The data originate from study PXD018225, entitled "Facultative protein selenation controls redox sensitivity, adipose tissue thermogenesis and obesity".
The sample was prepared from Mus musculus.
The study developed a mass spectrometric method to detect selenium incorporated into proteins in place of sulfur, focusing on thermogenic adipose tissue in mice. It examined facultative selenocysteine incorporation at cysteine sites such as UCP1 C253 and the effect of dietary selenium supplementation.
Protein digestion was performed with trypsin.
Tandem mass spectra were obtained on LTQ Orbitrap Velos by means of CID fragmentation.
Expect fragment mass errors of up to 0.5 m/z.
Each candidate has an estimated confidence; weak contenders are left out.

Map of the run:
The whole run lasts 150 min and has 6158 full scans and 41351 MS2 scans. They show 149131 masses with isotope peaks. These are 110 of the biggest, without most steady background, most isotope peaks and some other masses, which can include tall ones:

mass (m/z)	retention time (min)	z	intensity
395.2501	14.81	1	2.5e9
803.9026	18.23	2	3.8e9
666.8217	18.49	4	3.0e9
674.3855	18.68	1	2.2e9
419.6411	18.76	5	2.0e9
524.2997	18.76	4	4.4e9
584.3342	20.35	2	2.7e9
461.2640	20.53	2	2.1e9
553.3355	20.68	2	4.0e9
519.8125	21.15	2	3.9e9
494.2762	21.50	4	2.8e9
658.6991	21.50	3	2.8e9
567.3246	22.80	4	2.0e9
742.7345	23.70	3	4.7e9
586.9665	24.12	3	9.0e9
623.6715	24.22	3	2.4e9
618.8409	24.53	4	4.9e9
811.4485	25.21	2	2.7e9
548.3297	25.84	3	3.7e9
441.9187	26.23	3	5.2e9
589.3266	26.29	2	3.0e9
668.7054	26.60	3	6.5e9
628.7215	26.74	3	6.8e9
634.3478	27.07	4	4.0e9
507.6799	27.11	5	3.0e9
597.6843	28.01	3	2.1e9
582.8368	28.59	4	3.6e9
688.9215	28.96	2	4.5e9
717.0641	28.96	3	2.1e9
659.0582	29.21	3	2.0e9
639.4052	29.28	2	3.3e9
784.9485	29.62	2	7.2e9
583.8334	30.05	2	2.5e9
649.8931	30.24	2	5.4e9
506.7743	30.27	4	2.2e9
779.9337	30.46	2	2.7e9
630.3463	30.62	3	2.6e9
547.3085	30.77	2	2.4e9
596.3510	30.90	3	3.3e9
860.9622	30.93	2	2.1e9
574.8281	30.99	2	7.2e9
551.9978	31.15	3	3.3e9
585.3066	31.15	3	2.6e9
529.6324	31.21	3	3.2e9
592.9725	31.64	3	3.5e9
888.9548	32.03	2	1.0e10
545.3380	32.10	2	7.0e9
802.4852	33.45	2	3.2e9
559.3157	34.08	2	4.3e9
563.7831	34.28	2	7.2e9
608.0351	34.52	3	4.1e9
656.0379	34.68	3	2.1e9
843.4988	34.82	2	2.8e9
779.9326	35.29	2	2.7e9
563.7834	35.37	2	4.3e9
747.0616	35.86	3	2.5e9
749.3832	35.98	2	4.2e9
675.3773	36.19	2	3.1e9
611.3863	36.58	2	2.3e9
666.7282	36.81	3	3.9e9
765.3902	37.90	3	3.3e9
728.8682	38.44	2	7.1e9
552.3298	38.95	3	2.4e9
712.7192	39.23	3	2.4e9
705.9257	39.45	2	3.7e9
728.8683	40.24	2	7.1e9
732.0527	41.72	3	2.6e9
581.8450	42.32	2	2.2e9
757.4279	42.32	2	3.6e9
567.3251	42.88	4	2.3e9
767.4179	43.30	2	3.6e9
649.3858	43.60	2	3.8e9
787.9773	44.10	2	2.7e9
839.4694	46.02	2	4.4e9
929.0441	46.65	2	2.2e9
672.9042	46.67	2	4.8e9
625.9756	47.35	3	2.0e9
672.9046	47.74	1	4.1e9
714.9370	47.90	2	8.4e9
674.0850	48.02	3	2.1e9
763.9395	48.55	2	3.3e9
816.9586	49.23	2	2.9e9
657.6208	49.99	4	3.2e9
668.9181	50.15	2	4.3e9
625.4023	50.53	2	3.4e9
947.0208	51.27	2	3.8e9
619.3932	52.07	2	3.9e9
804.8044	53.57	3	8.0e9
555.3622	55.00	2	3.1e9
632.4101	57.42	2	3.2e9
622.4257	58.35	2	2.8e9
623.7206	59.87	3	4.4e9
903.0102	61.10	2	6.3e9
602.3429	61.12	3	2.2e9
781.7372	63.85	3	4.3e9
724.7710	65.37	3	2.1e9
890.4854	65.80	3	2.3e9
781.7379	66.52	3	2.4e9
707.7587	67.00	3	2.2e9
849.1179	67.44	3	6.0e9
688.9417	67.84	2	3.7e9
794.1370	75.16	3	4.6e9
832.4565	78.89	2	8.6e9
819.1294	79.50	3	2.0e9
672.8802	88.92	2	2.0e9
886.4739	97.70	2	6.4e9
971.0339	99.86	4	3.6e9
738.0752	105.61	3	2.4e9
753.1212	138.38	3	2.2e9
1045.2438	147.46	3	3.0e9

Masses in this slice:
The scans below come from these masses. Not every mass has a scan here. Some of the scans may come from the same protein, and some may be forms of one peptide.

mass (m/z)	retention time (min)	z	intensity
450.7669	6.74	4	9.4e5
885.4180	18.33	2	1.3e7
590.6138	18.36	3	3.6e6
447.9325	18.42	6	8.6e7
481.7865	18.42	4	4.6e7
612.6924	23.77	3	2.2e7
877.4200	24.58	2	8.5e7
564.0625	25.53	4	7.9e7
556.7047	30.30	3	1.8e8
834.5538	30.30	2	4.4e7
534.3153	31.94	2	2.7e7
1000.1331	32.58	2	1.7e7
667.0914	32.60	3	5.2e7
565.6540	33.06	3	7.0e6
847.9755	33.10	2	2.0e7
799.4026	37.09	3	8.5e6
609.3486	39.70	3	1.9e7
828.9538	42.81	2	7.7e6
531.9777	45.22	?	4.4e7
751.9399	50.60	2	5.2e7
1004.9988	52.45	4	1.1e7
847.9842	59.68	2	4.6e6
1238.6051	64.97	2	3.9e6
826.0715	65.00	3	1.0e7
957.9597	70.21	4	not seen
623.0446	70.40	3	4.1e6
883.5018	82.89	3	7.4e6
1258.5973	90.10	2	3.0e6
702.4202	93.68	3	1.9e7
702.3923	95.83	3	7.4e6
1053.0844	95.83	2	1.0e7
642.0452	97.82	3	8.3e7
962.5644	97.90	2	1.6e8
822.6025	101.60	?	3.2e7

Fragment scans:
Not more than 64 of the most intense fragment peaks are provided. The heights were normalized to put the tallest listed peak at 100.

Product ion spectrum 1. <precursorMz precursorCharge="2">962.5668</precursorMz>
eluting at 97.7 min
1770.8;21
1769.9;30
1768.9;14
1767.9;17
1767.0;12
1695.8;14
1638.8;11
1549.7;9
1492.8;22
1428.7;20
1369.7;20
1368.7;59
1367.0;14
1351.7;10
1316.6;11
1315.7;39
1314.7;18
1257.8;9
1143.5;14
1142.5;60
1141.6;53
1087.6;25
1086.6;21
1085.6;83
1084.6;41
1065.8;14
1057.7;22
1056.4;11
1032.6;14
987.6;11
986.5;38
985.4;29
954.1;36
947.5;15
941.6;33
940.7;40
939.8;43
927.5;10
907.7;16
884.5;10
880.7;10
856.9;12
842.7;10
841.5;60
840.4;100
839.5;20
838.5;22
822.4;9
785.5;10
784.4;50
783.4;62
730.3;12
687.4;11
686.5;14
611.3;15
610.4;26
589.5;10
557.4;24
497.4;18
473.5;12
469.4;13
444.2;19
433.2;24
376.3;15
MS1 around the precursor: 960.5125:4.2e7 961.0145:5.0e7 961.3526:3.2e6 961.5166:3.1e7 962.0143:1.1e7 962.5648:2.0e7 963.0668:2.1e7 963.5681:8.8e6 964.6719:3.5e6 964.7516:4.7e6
Best hit: (+229.16)-GPILC(+125.05)FVGPPGVGK(+229.16)
Posterior probability: 99%
Alternatives: none close
Fragment ions: 376.3 = y1, 433.2 = y2, 469.4 = a3, 497.4 = b3, 610.4 = b4, 686.5 = y5, 783.4 = y6, 822.4 = y7-H2O, 838.5 = b5, 840.4 = y7, 841.5 = y7 13C, 985.4 = b6, 1084.6 = b7, 1086.6 = y9, 1141.6 = b8, 1314.7 = y10

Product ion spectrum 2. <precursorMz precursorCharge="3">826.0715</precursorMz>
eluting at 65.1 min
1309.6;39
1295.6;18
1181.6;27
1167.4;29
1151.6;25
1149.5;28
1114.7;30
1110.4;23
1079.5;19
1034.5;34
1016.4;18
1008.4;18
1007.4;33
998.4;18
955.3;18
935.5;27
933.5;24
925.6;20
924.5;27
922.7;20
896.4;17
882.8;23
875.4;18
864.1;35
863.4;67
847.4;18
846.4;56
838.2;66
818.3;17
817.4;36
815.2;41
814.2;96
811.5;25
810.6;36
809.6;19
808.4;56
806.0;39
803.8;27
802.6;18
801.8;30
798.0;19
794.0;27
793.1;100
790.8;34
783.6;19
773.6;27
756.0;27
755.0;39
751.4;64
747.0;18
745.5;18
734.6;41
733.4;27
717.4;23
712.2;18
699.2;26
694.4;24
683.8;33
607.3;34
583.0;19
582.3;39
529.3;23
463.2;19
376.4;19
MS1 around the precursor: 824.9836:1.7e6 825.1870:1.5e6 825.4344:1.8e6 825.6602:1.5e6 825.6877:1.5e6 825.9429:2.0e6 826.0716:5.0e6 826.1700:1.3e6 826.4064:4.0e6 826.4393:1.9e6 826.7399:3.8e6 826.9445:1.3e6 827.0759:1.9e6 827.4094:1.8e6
Best hit: (+229.16)-LADFGLSTFQGGSQSGSGSGSGSR
Posterior probability: 99%
Alternatives: none close
Fragment ions: 376.4 = y9 2+, 463.2 = y5, 529.3 = b3, 607.3 = y7, 694.4 = y8, 733.4 = b5, 747.0 = b13-H2O 2+, 751.4 = y9, 838.2 = y10, 846.4 = b6, 847.4 = b6 13C, 863.4 = b15 2+, 933.5 = b7, 935.5 = b17 2+, 998.4 = b19-H2O 2+, 1007.4 = b19 2+, 1034.5 = b8, 1079.5 = b21 2+, 1110.4 = y13, 1151.6 = b23 2+, 1167.4 = y14, 1181.6 = b9, 1295.6 = y15, 1309.6 = b10

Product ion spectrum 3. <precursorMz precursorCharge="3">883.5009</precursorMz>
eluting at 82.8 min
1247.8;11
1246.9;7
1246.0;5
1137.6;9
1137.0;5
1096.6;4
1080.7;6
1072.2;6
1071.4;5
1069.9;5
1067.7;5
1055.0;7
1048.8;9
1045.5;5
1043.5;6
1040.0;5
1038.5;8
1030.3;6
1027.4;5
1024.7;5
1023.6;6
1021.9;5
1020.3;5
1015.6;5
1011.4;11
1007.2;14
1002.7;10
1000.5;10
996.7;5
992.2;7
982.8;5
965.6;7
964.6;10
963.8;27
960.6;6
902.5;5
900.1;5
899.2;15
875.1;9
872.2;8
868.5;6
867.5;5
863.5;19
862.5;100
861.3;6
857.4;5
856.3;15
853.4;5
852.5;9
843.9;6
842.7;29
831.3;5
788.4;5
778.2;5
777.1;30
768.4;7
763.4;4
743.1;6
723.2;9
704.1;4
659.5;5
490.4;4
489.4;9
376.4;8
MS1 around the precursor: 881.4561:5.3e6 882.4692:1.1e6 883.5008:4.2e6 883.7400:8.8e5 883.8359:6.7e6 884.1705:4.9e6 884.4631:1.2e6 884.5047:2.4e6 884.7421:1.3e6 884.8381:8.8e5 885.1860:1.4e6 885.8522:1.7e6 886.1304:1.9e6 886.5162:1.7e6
Best hit: (+229.16)-AGK(+229.16)PVIC(+125.05)ATQMLESM(+15.99)IK(+229.16)
Posterior probability: 99%
Alternatives: none close
Fragment ions: 376.4 = y1, 489.4 = y2, 723.2 = y4, 777.1 = b10 2+, 842.7 = b11 2+, 852.5 = y5, 853.4 = y5 13C, 899.2 = b12 2+, 963.8 = b13 2+, 1007.2 = b14 2+, 1080.7 = b15 2+, 1096.6 = y7

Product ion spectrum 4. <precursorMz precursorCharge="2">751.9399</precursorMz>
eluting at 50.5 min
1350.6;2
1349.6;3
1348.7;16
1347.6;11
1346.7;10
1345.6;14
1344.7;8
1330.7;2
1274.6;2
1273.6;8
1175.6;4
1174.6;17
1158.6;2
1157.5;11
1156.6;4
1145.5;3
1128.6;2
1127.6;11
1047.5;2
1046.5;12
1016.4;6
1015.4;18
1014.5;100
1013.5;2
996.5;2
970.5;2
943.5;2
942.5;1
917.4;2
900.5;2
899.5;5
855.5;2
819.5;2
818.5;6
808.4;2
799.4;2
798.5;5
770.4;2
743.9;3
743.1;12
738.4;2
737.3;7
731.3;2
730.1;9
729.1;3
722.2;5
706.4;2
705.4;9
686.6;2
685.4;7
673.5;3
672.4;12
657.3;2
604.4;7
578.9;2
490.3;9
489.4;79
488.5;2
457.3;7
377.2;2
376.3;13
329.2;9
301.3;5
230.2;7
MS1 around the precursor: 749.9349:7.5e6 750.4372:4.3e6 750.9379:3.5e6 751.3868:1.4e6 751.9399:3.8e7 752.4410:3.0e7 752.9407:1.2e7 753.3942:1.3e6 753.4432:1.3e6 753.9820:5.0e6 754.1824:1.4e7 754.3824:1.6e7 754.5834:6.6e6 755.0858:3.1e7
Best hit: (+229.16)-VQC(+125.05)LTDIK(+229.16)
Posterior probability: 99%
Alternatives: none close
Fragment ions: 301.3 = a1, 329.2 = b1, 376.3 = y1, 377.2 = y1 13C, 457.3 = b2, 489.4 = y2, 490.3 = y2 13C, 604.4 = y3, 657.3 = a3, 685.4 = b3, 686.6 = b3 13C, 705.4 = y4, 706.4 = y4 13C, 743.1 = prec-H2O 2+, 798.5 = b4, 799.4 = b4 13C, 818.5 = y5, 819.5 = y5 13C, 899.5 = b5, 900.5 = b5 13C, 996.5 = b6-H2O, 1014.5 = b6, 1015.4 = b6 13C, 1046.5 = y6, 1047.5 = y6 13C, 1127.6 = b7, 1128.6 = b7 13C, 1156.6 = y7-H2O, 1157.5 = y7-NH3, 1158.6 = y7-NH3 13C, 1174.6 = y7, 1175.6 = y7 13C

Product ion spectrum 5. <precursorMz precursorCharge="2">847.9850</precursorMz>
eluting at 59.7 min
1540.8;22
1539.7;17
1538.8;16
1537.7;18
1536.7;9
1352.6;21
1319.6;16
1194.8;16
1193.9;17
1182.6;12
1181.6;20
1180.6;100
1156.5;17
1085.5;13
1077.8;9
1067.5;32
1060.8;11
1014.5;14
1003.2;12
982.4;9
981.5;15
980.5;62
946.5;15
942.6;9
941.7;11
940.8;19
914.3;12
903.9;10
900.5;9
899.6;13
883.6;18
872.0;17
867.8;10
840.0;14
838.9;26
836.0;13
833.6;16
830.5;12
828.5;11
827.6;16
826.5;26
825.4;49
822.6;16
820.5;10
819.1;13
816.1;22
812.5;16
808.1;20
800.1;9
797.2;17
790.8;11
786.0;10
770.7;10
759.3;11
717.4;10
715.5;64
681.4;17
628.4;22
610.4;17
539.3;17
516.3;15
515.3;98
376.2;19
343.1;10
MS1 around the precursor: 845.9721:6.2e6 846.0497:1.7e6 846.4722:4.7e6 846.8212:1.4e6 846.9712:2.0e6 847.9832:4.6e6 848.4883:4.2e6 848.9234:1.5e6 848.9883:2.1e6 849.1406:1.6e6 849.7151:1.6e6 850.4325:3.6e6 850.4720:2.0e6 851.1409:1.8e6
Best hit: (+229.16)-LGDLSPAMAAYK(+229.16)
Posterior probability: 99%
Alternatives: none close
Fragment ions: 343.1 = b1, 376.2 = y1, 515.3 = b3, 516.3 = b3 13C, 539.3 = y2, 610.4 = y3 or b4-H2O, 628.4 = b4, 681.4 = y4, 715.5 = b5, 812.5 = y5 or b6, 838.9 = prec-H2O 2+, 883.6 = y6 or b7, 980.5 = y7, 981.5 = y7 13C, 1014.5 = b8, 1067.5 = y8, 1085.5 = b9, 1156.5 = b10, 1180.6 = y9, 1181.6 = y9 13C, 1319.6 = b11, 1352.6 = y11

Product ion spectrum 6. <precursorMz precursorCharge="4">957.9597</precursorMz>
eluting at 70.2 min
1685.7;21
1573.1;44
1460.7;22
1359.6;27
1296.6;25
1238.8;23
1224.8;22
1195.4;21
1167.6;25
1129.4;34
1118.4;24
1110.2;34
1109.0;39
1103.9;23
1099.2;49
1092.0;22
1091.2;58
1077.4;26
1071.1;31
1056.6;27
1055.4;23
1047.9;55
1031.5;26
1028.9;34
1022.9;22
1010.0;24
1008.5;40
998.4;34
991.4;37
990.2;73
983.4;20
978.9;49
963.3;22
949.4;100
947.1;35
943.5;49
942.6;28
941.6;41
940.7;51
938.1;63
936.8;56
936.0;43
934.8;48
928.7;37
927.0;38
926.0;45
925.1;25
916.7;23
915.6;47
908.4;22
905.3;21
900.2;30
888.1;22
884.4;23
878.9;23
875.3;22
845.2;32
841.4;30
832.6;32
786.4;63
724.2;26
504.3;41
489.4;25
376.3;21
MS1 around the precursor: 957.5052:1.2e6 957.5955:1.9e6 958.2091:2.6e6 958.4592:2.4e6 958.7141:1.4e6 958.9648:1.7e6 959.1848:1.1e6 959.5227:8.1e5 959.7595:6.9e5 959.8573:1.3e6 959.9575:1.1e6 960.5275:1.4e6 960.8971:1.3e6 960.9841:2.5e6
Best hit: (+42.01)-AESSAATQSPSVSSSSSGAEPSALGGGGGSPGAC(+125.05)PALGAK(+229.16)
Posterior probability: 60%
Alternatives: none close
Fragment ions: 376.3 = y1, 504.3 = y3, 875.3 = b9, 926.0 = b20 2+, 990.2 = y20 2+, 1031.5 = a11, 1118.4 = y23 2+, 1195.4 = b27 2+, 1238.8 = y10, 1296.6 = b30 2+

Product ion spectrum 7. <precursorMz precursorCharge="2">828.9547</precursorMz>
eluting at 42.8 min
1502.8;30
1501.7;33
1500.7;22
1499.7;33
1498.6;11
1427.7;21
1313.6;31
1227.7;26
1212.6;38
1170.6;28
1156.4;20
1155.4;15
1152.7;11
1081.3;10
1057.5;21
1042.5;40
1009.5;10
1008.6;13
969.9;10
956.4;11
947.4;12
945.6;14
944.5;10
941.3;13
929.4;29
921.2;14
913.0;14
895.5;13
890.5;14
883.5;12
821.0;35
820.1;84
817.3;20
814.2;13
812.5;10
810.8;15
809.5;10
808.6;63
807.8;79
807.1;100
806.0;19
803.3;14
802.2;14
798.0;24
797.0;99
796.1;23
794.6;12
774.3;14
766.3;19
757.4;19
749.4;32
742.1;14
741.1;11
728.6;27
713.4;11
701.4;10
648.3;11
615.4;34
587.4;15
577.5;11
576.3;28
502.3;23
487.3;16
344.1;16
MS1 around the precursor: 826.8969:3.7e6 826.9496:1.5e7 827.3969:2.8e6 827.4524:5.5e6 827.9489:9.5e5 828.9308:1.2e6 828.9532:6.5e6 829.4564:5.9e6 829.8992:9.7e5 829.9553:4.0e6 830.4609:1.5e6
Best hit: (+229.16)-NTGIIC(+125.05)TIGPASR
Posterior probability: 99%
Alternatives: none close
Fragment ions: 344.1 = b1, 487.3 = y5, 502.3 = b3, 587.4 = a4, 615.4 = b4, 701.4 = y7, 820.1 = prec-H2O 2+, 929.4 = y8, 956.4 = b6, 1042.5 = y9, 1057.5 = b7, 1152.7 = b8-H2O, 1170.6 = b8, 1212.6 = y11, 1227.7 = b9, 1313.6 = y12

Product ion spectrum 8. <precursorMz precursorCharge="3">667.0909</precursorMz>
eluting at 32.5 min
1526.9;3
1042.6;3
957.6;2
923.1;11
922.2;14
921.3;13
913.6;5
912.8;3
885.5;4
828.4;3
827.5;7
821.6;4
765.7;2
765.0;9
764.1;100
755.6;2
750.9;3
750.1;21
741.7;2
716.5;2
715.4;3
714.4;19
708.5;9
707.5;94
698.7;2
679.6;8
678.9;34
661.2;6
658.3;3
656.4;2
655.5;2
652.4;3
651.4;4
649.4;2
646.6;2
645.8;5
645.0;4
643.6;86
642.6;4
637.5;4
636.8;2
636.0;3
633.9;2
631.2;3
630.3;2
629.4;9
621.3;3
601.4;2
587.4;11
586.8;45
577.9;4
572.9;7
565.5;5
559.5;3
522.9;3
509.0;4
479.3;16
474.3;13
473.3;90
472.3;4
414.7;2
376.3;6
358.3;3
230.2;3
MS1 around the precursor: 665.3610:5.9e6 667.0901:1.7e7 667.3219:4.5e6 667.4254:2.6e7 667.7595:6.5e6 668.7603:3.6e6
Best hit: (+229.16)-QK(+229.16)LESQLAGIPK(+229.16)
Posterior probability: 99%
Alternatives: none close
Fragment ions: 376.3 = y1, 473.3 = y2, 474.3 = y2 13C, 479.3 = b4 2+, 522.9 = b5 2+, 586.8 = b6 2+ or y9 2+, 643.6 = b7 2+ or y4, 678.9 = b8 2+, 707.5 = b9 2+, 714.4 = y5, 764.1 = b10 2+, 821.6 = y11 2+, 827.5 = y6, 828.4 = y6 13C, 957.6 = b4, 1042.6 = y8, 1526.9 = b10

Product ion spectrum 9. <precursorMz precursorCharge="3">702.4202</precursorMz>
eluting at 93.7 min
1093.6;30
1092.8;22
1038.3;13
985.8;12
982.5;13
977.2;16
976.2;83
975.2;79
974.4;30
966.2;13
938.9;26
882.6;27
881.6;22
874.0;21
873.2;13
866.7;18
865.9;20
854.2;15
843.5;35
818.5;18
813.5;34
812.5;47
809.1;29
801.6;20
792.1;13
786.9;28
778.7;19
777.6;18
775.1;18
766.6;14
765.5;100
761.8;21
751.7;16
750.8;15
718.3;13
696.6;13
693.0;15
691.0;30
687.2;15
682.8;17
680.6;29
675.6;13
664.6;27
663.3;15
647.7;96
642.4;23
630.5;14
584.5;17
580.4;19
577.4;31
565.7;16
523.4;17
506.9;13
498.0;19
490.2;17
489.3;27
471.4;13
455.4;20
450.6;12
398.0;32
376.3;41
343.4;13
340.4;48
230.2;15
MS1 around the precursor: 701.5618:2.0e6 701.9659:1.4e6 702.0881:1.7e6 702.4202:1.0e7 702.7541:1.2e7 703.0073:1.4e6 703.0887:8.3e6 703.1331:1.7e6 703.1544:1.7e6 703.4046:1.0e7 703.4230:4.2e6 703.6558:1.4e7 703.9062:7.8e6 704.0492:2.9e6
Best hit: (+229.16)-LQILDAVSLEDRFK(+229.16)
Posterior probability: 99%
Alternatives: none close
Fragment ions: 340.4 = y3 2+, 343.4 = b1, 376.3 = y1, 398.0 = y4 2+, 471.4 = b2, 523.4 = y2, 584.5 = b3, 647.7 = y9 2+, 792.1 = b12 2+, 812.5 = b5, 865.9 = b13 2+, 982.5 = b7

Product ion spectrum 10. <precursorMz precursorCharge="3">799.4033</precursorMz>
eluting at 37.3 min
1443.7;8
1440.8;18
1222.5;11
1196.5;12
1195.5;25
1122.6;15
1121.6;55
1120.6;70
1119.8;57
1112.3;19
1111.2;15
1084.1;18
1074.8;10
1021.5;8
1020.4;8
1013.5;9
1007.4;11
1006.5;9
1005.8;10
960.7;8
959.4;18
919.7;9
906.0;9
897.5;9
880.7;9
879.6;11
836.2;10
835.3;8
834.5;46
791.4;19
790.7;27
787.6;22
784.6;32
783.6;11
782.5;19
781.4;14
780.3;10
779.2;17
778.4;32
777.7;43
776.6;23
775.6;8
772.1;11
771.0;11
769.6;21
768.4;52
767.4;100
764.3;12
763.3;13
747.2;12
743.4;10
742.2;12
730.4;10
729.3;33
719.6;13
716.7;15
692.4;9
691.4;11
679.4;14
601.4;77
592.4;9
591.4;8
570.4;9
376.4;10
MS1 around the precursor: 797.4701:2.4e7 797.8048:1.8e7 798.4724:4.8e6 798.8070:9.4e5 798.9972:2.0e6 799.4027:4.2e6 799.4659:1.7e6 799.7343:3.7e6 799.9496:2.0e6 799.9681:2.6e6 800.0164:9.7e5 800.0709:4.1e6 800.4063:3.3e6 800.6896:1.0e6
Best hit: (+229.16)-GVC(+125.05)DK(+229.16)DSSGWSC(+125.05)SK(+229.16)
Posterior probability: 99%
Alternatives: none close
Fragment ions: 376.4 = y1, 601.4 = b6 2+, 679.4 = b8-H2O 2+, 691.4 = y3, 716.7 = b9 2+, 729.3 = b4, 730.4 = b4 13C, 778.4 = y4, 834.5 = y10 2+, 1005.8 = y12 2+, 1021.5 = y6, 1195.5 = y8, 1196.5 = y8 13C

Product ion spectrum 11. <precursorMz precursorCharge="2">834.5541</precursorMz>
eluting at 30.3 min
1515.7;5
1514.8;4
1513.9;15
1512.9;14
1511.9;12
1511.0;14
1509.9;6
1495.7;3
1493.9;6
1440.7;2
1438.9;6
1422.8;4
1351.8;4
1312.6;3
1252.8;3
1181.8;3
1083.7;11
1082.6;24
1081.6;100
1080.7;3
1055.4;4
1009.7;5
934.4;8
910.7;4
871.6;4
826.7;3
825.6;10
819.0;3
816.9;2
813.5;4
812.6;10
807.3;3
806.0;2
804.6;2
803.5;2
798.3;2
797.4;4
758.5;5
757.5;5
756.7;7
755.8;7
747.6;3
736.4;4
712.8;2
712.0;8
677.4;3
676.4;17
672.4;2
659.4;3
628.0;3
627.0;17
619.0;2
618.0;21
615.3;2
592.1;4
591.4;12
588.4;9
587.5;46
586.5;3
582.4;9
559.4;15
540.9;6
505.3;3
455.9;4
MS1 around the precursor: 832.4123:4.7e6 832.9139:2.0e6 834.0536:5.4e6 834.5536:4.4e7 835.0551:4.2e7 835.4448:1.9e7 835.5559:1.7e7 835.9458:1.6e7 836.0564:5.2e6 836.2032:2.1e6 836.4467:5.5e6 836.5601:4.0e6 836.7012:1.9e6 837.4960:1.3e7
Best hit: (+229.16)-K(+229.16)PILVATAVAAR
Posterior probability: 99%
Alternatives: none close
Fragment ions: 559.4 = a1, 587.5 = b1, 591.4 = b7 2+, 627.0 = b8 2+, 659.4 = y7, 676.4 = b9 2+, 712.0 = b10 2+, 797.4 = b3, 798.3 = b3 13C, 825.6 = prec-H2O 2+, 871.6 = y9, 910.7 = b4, 1009.7 = b5, 1080.7 = b6, 1081.6 = y11, 1082.6 = y11 13C, 1181.8 = b7, 1252.8 = b8, 1351.8 = b9, 1422.8 = b10, 1493.9 = b11

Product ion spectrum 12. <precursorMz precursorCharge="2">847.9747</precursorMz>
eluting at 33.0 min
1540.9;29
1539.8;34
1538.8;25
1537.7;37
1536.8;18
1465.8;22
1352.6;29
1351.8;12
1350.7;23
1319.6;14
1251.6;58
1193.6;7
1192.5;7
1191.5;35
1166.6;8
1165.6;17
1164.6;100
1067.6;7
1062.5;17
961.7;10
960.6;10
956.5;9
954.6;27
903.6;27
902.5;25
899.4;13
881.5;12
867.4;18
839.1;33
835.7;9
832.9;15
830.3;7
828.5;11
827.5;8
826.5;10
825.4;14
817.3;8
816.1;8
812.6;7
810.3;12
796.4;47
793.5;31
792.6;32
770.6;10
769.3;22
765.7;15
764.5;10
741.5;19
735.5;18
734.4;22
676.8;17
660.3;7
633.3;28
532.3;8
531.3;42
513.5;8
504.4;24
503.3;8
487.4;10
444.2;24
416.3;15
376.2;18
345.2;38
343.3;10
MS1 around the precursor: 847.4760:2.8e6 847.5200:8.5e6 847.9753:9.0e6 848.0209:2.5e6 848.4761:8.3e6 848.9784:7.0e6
Best hit: (+229.16)-DVSPLSAYEQK(+229.16)
Posterior probability: 99%
Alternatives: none close
Fragment ions: 345.2 = b1, 376.2 = y1, 416.3 = a2, 444.2 = b2, 487.4 = y2-NH3, 503.3 = a3, 504.4 = y2, 531.3 = b3, 532.3 = b3 13C, 633.3 = y3, 741.5 = b5, 796.4 = y4, 828.5 = b6, 839.1 = prec-H2O 2+, 867.4 = y5, 881.5 = b7-H2O, 899.4 = b7, 954.6 = y6, 1062.5 = b8, 1067.6 = y7, 1164.6 = y8, 1165.6 = y8 13C, 1191.5 = b9, 1192.5 = b9 13C, 1251.6 = y9, 1319.6 = b10, 1350.7 = y10, 1351.8 = y10 13C

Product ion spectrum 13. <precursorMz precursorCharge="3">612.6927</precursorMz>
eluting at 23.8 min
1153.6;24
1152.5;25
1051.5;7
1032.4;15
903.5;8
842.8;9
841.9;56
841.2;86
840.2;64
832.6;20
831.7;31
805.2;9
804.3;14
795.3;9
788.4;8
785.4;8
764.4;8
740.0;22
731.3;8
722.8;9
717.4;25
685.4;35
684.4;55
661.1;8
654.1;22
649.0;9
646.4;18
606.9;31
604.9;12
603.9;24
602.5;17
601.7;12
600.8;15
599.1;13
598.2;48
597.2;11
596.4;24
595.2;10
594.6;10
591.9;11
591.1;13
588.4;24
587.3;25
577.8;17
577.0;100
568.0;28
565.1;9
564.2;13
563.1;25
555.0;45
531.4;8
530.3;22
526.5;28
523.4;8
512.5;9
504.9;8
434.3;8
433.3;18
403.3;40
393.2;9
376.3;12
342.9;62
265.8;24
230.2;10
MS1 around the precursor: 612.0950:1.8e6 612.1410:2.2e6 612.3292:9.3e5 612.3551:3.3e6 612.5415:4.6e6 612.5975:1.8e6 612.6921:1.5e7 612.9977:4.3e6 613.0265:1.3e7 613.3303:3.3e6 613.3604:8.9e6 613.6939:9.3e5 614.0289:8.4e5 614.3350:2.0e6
Best hit: (+229.16)-RQVC(+125.05)PLTPGPGK(+229.16)
Posterior probability: 99%
Alternatives: none close
Fragment ions: 265.8 = y3 2+, 342.9 = y5 2+, 376.3 = y1, 393.2 = y6 2+, 433.3 = y2, 526.5 = b6 2+, 530.3 = y3, 531.4 = y3 13C, 577.0 = b7 2+, 587.3 = y4, 596.4 = b3-NH3, 597.2 = b3-NH3 13C, 606.9 = prec-H2O 3+, 654.1 = b9 2+, 684.4 = y5, 731.3 = b11 2+, 785.4 = y6, 1051.5 = b6, 1152.5 = b7

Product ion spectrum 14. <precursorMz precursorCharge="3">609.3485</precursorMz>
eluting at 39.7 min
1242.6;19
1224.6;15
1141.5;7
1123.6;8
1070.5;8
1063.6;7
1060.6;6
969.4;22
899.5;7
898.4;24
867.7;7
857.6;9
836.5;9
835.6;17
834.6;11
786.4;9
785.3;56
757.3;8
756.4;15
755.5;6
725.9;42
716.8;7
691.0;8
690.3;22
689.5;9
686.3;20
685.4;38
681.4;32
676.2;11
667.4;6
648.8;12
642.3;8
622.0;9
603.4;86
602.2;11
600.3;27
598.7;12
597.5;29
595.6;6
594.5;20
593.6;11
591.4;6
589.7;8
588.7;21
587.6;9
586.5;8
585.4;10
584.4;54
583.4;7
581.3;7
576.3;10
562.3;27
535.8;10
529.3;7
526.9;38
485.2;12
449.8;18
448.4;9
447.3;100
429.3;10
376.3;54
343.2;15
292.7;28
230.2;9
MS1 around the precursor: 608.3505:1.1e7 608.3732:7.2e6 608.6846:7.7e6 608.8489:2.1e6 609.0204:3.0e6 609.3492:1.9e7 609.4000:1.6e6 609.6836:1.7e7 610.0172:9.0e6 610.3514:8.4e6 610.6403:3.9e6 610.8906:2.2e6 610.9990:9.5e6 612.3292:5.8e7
Best hit: (+229.16)-DC(+125.05)LVLATATHAK(+229.16)
Posterior probability: 99%
Alternatives: none close
Fragment ions: 292.7 = y3 2+, 343.2 = y4 2+, 376.3 = y1, 429.3 = y6 2+ or y2-H2O, 447.3 = y2, 448.4 = y2 13C, 485.2 = b6 2+, 526.9 = b7-H2O 2+, 535.8 = b7 2+, 584.4 = y3, 585.4 = y3 13C, 603.4 = prec-H2O 3+, 622.0 = b9 2+, 667.4 = y4-H2O, 681.4 = b10-H2O 2+, 685.4 = y4, 690.3 = b10 2+, 716.8 = b11-H2O 2+, 725.9 = b11 2+, 756.4 = y5, 785.3 = b4, 786.4 = b4 13C, 857.6 = y6, 898.4 = b5, 899.5 = b5 13C, 969.4 = b6, 1070.5 = b7, 1123.6 = b8-H2O or y9-NH3, 1141.5 = b8, 1224.6 = b9-H2O, 1242.6 = b9

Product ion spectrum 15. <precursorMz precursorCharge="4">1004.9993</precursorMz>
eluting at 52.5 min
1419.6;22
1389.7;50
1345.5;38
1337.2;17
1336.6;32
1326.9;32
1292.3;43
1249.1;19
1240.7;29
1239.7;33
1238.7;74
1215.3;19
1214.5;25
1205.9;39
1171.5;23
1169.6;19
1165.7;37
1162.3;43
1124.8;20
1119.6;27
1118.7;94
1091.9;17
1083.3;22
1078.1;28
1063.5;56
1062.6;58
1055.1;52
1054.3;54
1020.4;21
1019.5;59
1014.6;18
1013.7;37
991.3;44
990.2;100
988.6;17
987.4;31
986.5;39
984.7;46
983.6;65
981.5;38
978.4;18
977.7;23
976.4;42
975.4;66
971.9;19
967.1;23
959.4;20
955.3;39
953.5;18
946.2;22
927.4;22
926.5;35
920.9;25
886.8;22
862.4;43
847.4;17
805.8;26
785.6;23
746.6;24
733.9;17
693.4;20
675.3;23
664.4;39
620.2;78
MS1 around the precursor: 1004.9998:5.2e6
Best hit: (+229.16)-AESSAATQSPSVSSSSSGAEPSALGGGGGSPGAC(+125.05)PALGAK(+229.16) via the M+1 peak
Posterior probability: 90%
Alternatives: none close
Fragment ions: 675.3 = b5, 785.6 = y6, 847.4 = b7, 975.4 = b8, 976.4 = b8 13C, 990.2 = y20 2+, 1013.7 = y7, 1014.6 = y7 13C, 1019.5 = b20 2+, 1062.6 = b9, 1118.7 = y23 2+, 1162.3 = y24 2+, 1205.9 = y25 2+, 1238.7 = y10, 1239.7 = y10 13C, 1249.1 = y26 2+, 1336.6 = y28 2+, 1337.2 = b29-H2O 2+, 1345.5 = b12, 1389.7 = b30 2+

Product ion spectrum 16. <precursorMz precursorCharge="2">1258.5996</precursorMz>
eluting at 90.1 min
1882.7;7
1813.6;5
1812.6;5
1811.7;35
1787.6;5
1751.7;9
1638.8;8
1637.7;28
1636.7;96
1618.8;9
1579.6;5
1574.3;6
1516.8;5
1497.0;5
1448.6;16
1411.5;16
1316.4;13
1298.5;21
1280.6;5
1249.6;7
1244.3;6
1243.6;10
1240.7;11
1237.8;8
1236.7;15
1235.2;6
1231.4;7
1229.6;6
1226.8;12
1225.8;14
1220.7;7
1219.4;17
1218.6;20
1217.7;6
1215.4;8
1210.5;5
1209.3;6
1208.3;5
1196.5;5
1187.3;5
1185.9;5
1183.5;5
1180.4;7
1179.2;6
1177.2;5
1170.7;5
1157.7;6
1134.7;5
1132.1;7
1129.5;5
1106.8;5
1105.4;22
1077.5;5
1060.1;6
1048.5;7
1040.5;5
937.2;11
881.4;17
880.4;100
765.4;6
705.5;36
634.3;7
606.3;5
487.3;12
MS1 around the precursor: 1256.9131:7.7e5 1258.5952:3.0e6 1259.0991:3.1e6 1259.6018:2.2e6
Best hit: (+229.16)-QEFMDGMTELGC(+125.05)DSIEK(+229.16)
Posterior probability: 99%
Alternatives: none close
Fragment ions: 487.3 = b2 or y2-H2O, 606.3 = a3, 634.3 = b3, 705.5 = y4, 765.4 = b4, 880.4 = b5, 881.4 = b5 13C, 937.2 = b6, 1040.5 = a7, 1048.5 = y6, 1105.4 = y7, 1218.6 = y8, 1219.4 = y8 13C, 1249.6 = prec-H2O 2+, 1280.6 = b9-H2O, 1298.5 = b9, 1411.5 = b10, 1448.6 = y10, 1579.6 = y11, 1618.8 = y12-H2O, 1636.7 = y12, 1637.7 = y12 13C, 1751.7 = y13, 1811.7 = b13, 1812.6 = b13 13C, 1882.7 = y14

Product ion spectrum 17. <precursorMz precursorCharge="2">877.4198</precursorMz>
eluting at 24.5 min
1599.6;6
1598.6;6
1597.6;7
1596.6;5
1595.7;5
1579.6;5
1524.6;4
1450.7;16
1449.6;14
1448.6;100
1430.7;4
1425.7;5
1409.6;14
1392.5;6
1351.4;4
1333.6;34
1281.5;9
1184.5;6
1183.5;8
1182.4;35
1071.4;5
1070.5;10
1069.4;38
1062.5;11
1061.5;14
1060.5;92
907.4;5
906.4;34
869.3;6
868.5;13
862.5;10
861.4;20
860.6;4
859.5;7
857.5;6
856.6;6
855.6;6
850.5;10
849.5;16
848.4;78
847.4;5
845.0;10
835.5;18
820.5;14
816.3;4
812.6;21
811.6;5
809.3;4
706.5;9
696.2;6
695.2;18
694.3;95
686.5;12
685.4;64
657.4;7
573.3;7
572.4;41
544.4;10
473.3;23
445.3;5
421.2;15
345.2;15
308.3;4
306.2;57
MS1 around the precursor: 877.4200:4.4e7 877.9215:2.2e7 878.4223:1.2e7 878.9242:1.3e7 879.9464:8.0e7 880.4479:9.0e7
Best hit: (+229.16)-DQVIYPDSADDMR
Posterior probability: 99%
Alternatives: none close
Fragment ions: 306.2 = y2, 345.2 = b1, 421.2 = y3, 445.3 = a2, 473.3 = b2, 544.4 = a3, 572.4 = b3, 573.3 = b3 13C, 657.4 = a4, 685.4 = b4, 686.5 = b4 13C, 694.3 = y6, 695.2 = y6 13C, 809.3 = y7, 820.5 = a5, 848.4 = b5, 849.5 = b5 13C, 868.5 = prec-H2O 2+, 906.4 = y8, 907.4 = y8 13C, 1060.5 = b7, 1061.5 = b7 13C, 1069.4 = y9, 1070.5 = y9 13C, 1182.4 = y10, 1183.5 = y10 13C, 1281.5 = y11, 1333.6 = b10, 1392.5 = y12-NH3, 1409.6 = y12, 1430.7 = b11-H2O, 1448.6 = b11, 1449.6 = b11 13C, 1579.6 = b12

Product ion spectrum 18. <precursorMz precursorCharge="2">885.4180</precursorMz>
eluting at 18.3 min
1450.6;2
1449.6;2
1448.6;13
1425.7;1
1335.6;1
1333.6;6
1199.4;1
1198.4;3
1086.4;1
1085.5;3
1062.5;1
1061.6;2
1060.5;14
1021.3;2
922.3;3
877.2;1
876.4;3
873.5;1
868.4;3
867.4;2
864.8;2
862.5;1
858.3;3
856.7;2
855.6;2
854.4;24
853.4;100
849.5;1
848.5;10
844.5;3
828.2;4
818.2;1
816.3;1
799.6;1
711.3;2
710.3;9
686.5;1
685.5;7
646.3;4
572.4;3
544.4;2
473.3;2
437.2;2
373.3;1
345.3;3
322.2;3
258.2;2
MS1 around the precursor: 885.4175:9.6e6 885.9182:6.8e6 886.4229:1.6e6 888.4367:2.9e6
Relative to scan 17, the neutral mass is about 16.00 Da heavier. Recurring here: that scan's b1, b3, b4, b5, b7, b10 and b11. Shifted by that mass: scan 17's y2 to 322.2, y3 to 437.2, y6 to 710.3, y8 to 922.3, y9 to 1085.5.
Best hit: (+229.16)-DQVIYPDSADDM(+15.99)R
Posterior probability: 99%
Alternatives: none close
Fragment ions: 322.2 = y2, 345.3 = b1, 437.2 = y3, 544.4 = a3, 572.4 = b3, 685.5 = b4, 686.5 = b4 13C, 710.3 = y6, 711.3 = y6 13C, 848.5 = b5, 849.5 = b5 13C, 876.4 = prec-H2O 2+, 922.3 = y8, 1060.5 = b7, 1061.6 = b7 13C, 1085.5 = y9, 1086.4 = y9 13C, 1198.4 = y10, 1199.4 = y10 13C, 1333.6 = b10, 1448.6 = b11, 1449.6 = b11 13C

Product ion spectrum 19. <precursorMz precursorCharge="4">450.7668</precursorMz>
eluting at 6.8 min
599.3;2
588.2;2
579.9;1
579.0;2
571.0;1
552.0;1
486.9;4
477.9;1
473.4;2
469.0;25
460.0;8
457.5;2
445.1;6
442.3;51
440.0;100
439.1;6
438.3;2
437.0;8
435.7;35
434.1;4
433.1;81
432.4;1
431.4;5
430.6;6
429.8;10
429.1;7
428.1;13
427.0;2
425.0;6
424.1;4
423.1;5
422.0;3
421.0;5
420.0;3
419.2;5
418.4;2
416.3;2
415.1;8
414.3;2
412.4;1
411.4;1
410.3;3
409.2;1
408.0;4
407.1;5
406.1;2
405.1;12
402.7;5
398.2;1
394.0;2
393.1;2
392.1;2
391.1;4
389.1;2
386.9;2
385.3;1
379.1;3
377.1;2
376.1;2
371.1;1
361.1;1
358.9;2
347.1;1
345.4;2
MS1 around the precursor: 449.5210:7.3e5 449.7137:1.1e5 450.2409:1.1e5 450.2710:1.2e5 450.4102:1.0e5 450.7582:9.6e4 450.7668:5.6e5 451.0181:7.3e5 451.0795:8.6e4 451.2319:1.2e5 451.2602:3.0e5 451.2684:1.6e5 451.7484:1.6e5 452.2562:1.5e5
Best hit: unidentified

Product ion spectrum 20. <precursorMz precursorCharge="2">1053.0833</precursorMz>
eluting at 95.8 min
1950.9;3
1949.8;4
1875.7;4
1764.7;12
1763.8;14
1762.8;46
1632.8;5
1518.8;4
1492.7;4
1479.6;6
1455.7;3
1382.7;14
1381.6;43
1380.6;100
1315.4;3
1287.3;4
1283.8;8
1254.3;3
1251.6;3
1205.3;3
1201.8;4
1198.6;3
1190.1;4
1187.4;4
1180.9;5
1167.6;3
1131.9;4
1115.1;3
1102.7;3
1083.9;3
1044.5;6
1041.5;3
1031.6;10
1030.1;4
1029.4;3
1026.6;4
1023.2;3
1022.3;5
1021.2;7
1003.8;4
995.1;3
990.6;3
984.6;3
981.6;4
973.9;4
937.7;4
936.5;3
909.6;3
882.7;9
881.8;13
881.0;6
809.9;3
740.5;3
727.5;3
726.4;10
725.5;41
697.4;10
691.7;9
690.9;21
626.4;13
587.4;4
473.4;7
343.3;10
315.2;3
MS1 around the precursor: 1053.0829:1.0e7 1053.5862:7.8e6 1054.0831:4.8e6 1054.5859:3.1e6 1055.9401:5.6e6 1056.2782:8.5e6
Best hit: (+229.16)-IPWVPPEC(+125.05)IENPK(+229.16)
Posterior probability: 99%
Alternatives: none close
Fragment ions: 315.2 = a1, 343.3 = b1, 473.4 = y2, 587.4 = y3, 626.4 = b3, 690.9 = y9 2+, 697.4 = a4, 725.5 = b4, 726.4 = b4 13C, 740.5 = y10 2+, 881.8 = y12 2+, 1283.8 = y8, 1380.6 = y9, 1381.6 = y9 13C, 1518.8 = b10, 1632.8 = b11, 1762.8 = y12, 1763.8 = y12 13C

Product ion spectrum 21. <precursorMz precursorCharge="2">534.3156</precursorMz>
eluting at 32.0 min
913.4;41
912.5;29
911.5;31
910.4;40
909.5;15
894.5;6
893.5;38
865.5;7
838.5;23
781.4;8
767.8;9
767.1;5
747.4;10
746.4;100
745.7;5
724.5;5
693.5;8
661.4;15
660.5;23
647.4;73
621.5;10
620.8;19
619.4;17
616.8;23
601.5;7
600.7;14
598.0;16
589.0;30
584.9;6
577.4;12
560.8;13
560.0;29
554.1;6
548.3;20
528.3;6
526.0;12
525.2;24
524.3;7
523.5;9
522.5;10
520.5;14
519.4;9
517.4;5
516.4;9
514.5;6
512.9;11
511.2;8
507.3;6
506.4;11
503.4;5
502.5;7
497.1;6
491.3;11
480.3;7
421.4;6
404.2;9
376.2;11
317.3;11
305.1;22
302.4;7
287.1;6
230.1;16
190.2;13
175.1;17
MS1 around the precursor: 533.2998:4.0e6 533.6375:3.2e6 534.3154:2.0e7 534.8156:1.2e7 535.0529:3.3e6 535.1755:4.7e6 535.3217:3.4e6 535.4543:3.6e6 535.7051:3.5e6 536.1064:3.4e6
Best hit: (+229.16)-GGFGVVFR
Posterior probability: 99%
Alternatives: none close
Fragment ions: 175.1 = y1, 287.1 = b1, 305.1 = y2-NH3, 404.2 = y3-NH3, 421.4 = y3, 491.3 = b3, 525.2 = prec-H2O 2+, 548.3 = b4, 577.4 = y5, 619.4 = a5, 647.4 = b5, 724.5 = y6, 746.4 = b6, 747.4 = b6 13C, 781.4 = y7, 865.5 = a7, 893.5 = b7, 894.5 = b7 13C

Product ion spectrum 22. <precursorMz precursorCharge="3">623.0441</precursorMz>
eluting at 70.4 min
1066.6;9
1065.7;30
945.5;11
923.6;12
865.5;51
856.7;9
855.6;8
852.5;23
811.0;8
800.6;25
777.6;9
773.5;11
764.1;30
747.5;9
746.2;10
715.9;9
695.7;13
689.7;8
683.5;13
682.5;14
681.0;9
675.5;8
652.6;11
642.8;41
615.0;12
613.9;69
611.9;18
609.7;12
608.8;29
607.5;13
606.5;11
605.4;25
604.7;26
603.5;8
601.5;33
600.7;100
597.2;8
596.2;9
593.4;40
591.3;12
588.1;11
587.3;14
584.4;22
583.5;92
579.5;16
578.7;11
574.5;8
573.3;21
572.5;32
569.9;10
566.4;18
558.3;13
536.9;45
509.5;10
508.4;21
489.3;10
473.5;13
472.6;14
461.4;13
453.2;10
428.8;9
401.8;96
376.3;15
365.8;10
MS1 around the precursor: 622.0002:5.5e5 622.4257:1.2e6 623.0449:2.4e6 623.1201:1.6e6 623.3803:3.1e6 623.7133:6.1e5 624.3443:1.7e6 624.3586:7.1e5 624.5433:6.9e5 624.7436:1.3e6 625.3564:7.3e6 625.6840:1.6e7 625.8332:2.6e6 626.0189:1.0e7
Best hit: (+229.16)-RFGPDAAAGLVPLVVR
Posterior probability: 99%
Alternatives: none close
Fragment ions: 401.8 = b5 2+, 508.4 = b8 2+, 536.9 = b9 2+, 566.4 = y5-NH3, 583.5 = y5, 584.4 = y5 13C, 593.4 = b10 2+, 642.8 = b11 2+, 682.5 = y6, 852.5 = y8, 923.6 = y9, 1065.7 = y11, 1066.6 = y11 13C

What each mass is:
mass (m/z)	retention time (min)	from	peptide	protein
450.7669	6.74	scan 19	unknown	-
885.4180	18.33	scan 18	(+229.16)-DQVIYPDSADDM(+15.99)R	Abcd2
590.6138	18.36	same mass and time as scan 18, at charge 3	(+229.16)-DQVIYPDSADDM(+15.99)R	Abcd2
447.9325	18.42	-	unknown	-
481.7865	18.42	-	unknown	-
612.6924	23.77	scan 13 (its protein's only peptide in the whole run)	(+229.16)-RQVC(+125.05)PLTPGPGK(+229.16)	C2cd2l (rests on one peptide)
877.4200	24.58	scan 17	(+229.16)-DQVIYPDSADDMR	Abcd2
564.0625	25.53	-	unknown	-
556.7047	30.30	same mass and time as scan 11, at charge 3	(+229.16)-K(+229.16)PILVATAVAAR	Ddx3y
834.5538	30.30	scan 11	(+229.16)-K(+229.16)PILVATAVAAR	Ddx3y
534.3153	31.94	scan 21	(+229.16)-GGFGVVFR	Ripk3
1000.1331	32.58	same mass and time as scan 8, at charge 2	(+229.16)-QK(+229.16)LESQLAGIPK(+229.16)	Abcd2
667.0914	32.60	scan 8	(+229.16)-QK(+229.16)LESQLAGIPK(+229.16)	Abcd2
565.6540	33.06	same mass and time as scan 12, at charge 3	(+229.16)-DVSPLSAYEQK(+229.16)	Ehbp1
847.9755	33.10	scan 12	(+229.16)-DVSPLSAYEQK(+229.16)	Ehbp1
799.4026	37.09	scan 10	(+229.16)-GVC(+125.05)DK(+229.16)DSSGWSC(+125.05)SK(+229.16)	Ddx3y
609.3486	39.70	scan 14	(+229.16)-DC(+125.05)LVLATATHAK(+229.16)	Gemin5
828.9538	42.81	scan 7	(+229.16)-NTGIIC(+125.05)TIGPASR	Pkm
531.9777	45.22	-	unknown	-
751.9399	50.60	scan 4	(+229.16)-VQC(+125.05)LTDIK(+229.16)	Lpin1
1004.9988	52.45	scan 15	(+229.16)-AESSAATQSPSVSSSSSGAEPSALGGGGGSPGAC(+125.05)PALGAK(+229.16) via the M+1 peak	Rtn3
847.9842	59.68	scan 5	(+229.16)-LGDLSPAMAAYK(+229.16)	Gemin5
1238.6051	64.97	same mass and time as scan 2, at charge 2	(+229.16)-LADFGLSTFQGGSQSGSGSGSGSR	Ripk3
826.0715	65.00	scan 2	(+229.16)-LADFGLSTFQGGSQSGSGSGSGSR	Ripk3
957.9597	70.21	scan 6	(+42.01)-AESSAATQSPSVSSSSSGAEPSALGGGGGSPGAC(+125.05)PALGAK(+229.16) (uncertain)	Rtn3, if the peptide is right
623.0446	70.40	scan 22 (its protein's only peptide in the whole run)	(+229.16)-RFGPDAAAGLVPLVVR	Rilp (rests on one peptide)
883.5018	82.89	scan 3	(+229.16)-AGK(+229.16)PVIC(+125.05)ATQMLESM(+15.99)IK(+229.16)	Pkm
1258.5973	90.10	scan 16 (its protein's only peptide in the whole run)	(+229.16)-QEFMDGMTELGC(+125.05)DSIEK(+229.16)	Dcun1d1 (rests on one peptide)
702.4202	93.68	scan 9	(+229.16)-LQILDAVSLEDRFK(+229.16)	Lonp2
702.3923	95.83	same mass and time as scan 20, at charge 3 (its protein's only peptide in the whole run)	(+229.16)-IPWVPPEC(+125.05)IENPK(+229.16)	Jak2 (rests on one peptide)
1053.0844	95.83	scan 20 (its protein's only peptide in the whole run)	(+229.16)-IPWVPPEC(+125.05)IENPK(+229.16)	Jak2 (rests on one peptide)
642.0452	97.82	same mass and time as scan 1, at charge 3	(+229.16)-GPILC(+125.05)FVGPPGVGK(+229.16)	Lonp2
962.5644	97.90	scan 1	(+229.16)-GPILC(+125.05)FVGPPGVGK(+229.16)	Lonp2
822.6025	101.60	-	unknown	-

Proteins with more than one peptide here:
- Scans 1 and 9: 2 peptides of Lon protease homolog 2, peroxisomal (Lonp2, Q9DBN5). These scans cover residues 199-212 and 368-381 of its 852 residues.
- Scans 2 and 21: 2 peptides of Receptor-interacting serine/threonine-protein kinase 3 (Ripk3, Q9QZL0). These scans cover residues 31-38 and 159-182 of its 486 residues.
- Scans 3 and 7: 2 peptides of Pyruvate kinase PKM (Pkm, P52480). These scans cover residues 44-56 and 320-336 of its 531 residues.
- Scans 5 and 14: 2 peptides of Gem-associated protein 5 (Gemin5, Q8BX17). These scans cover residues 864-875 and 1262-1273 of its 1502 residues.
- Scans 8, 17 and 18: 2 peptides of ATP-binding cassette sub-family D member 2 (Abcd2, Q61285). These scans cover residues 560-572 and 702-713 of its 741 residues.
- Scans 10 and 11: 2 peptides of ATP-dependent RNA helicase DDX3Y (Ddx3y, Q62095). These scans cover residues 52-65 and 491-502 of its 658 residues.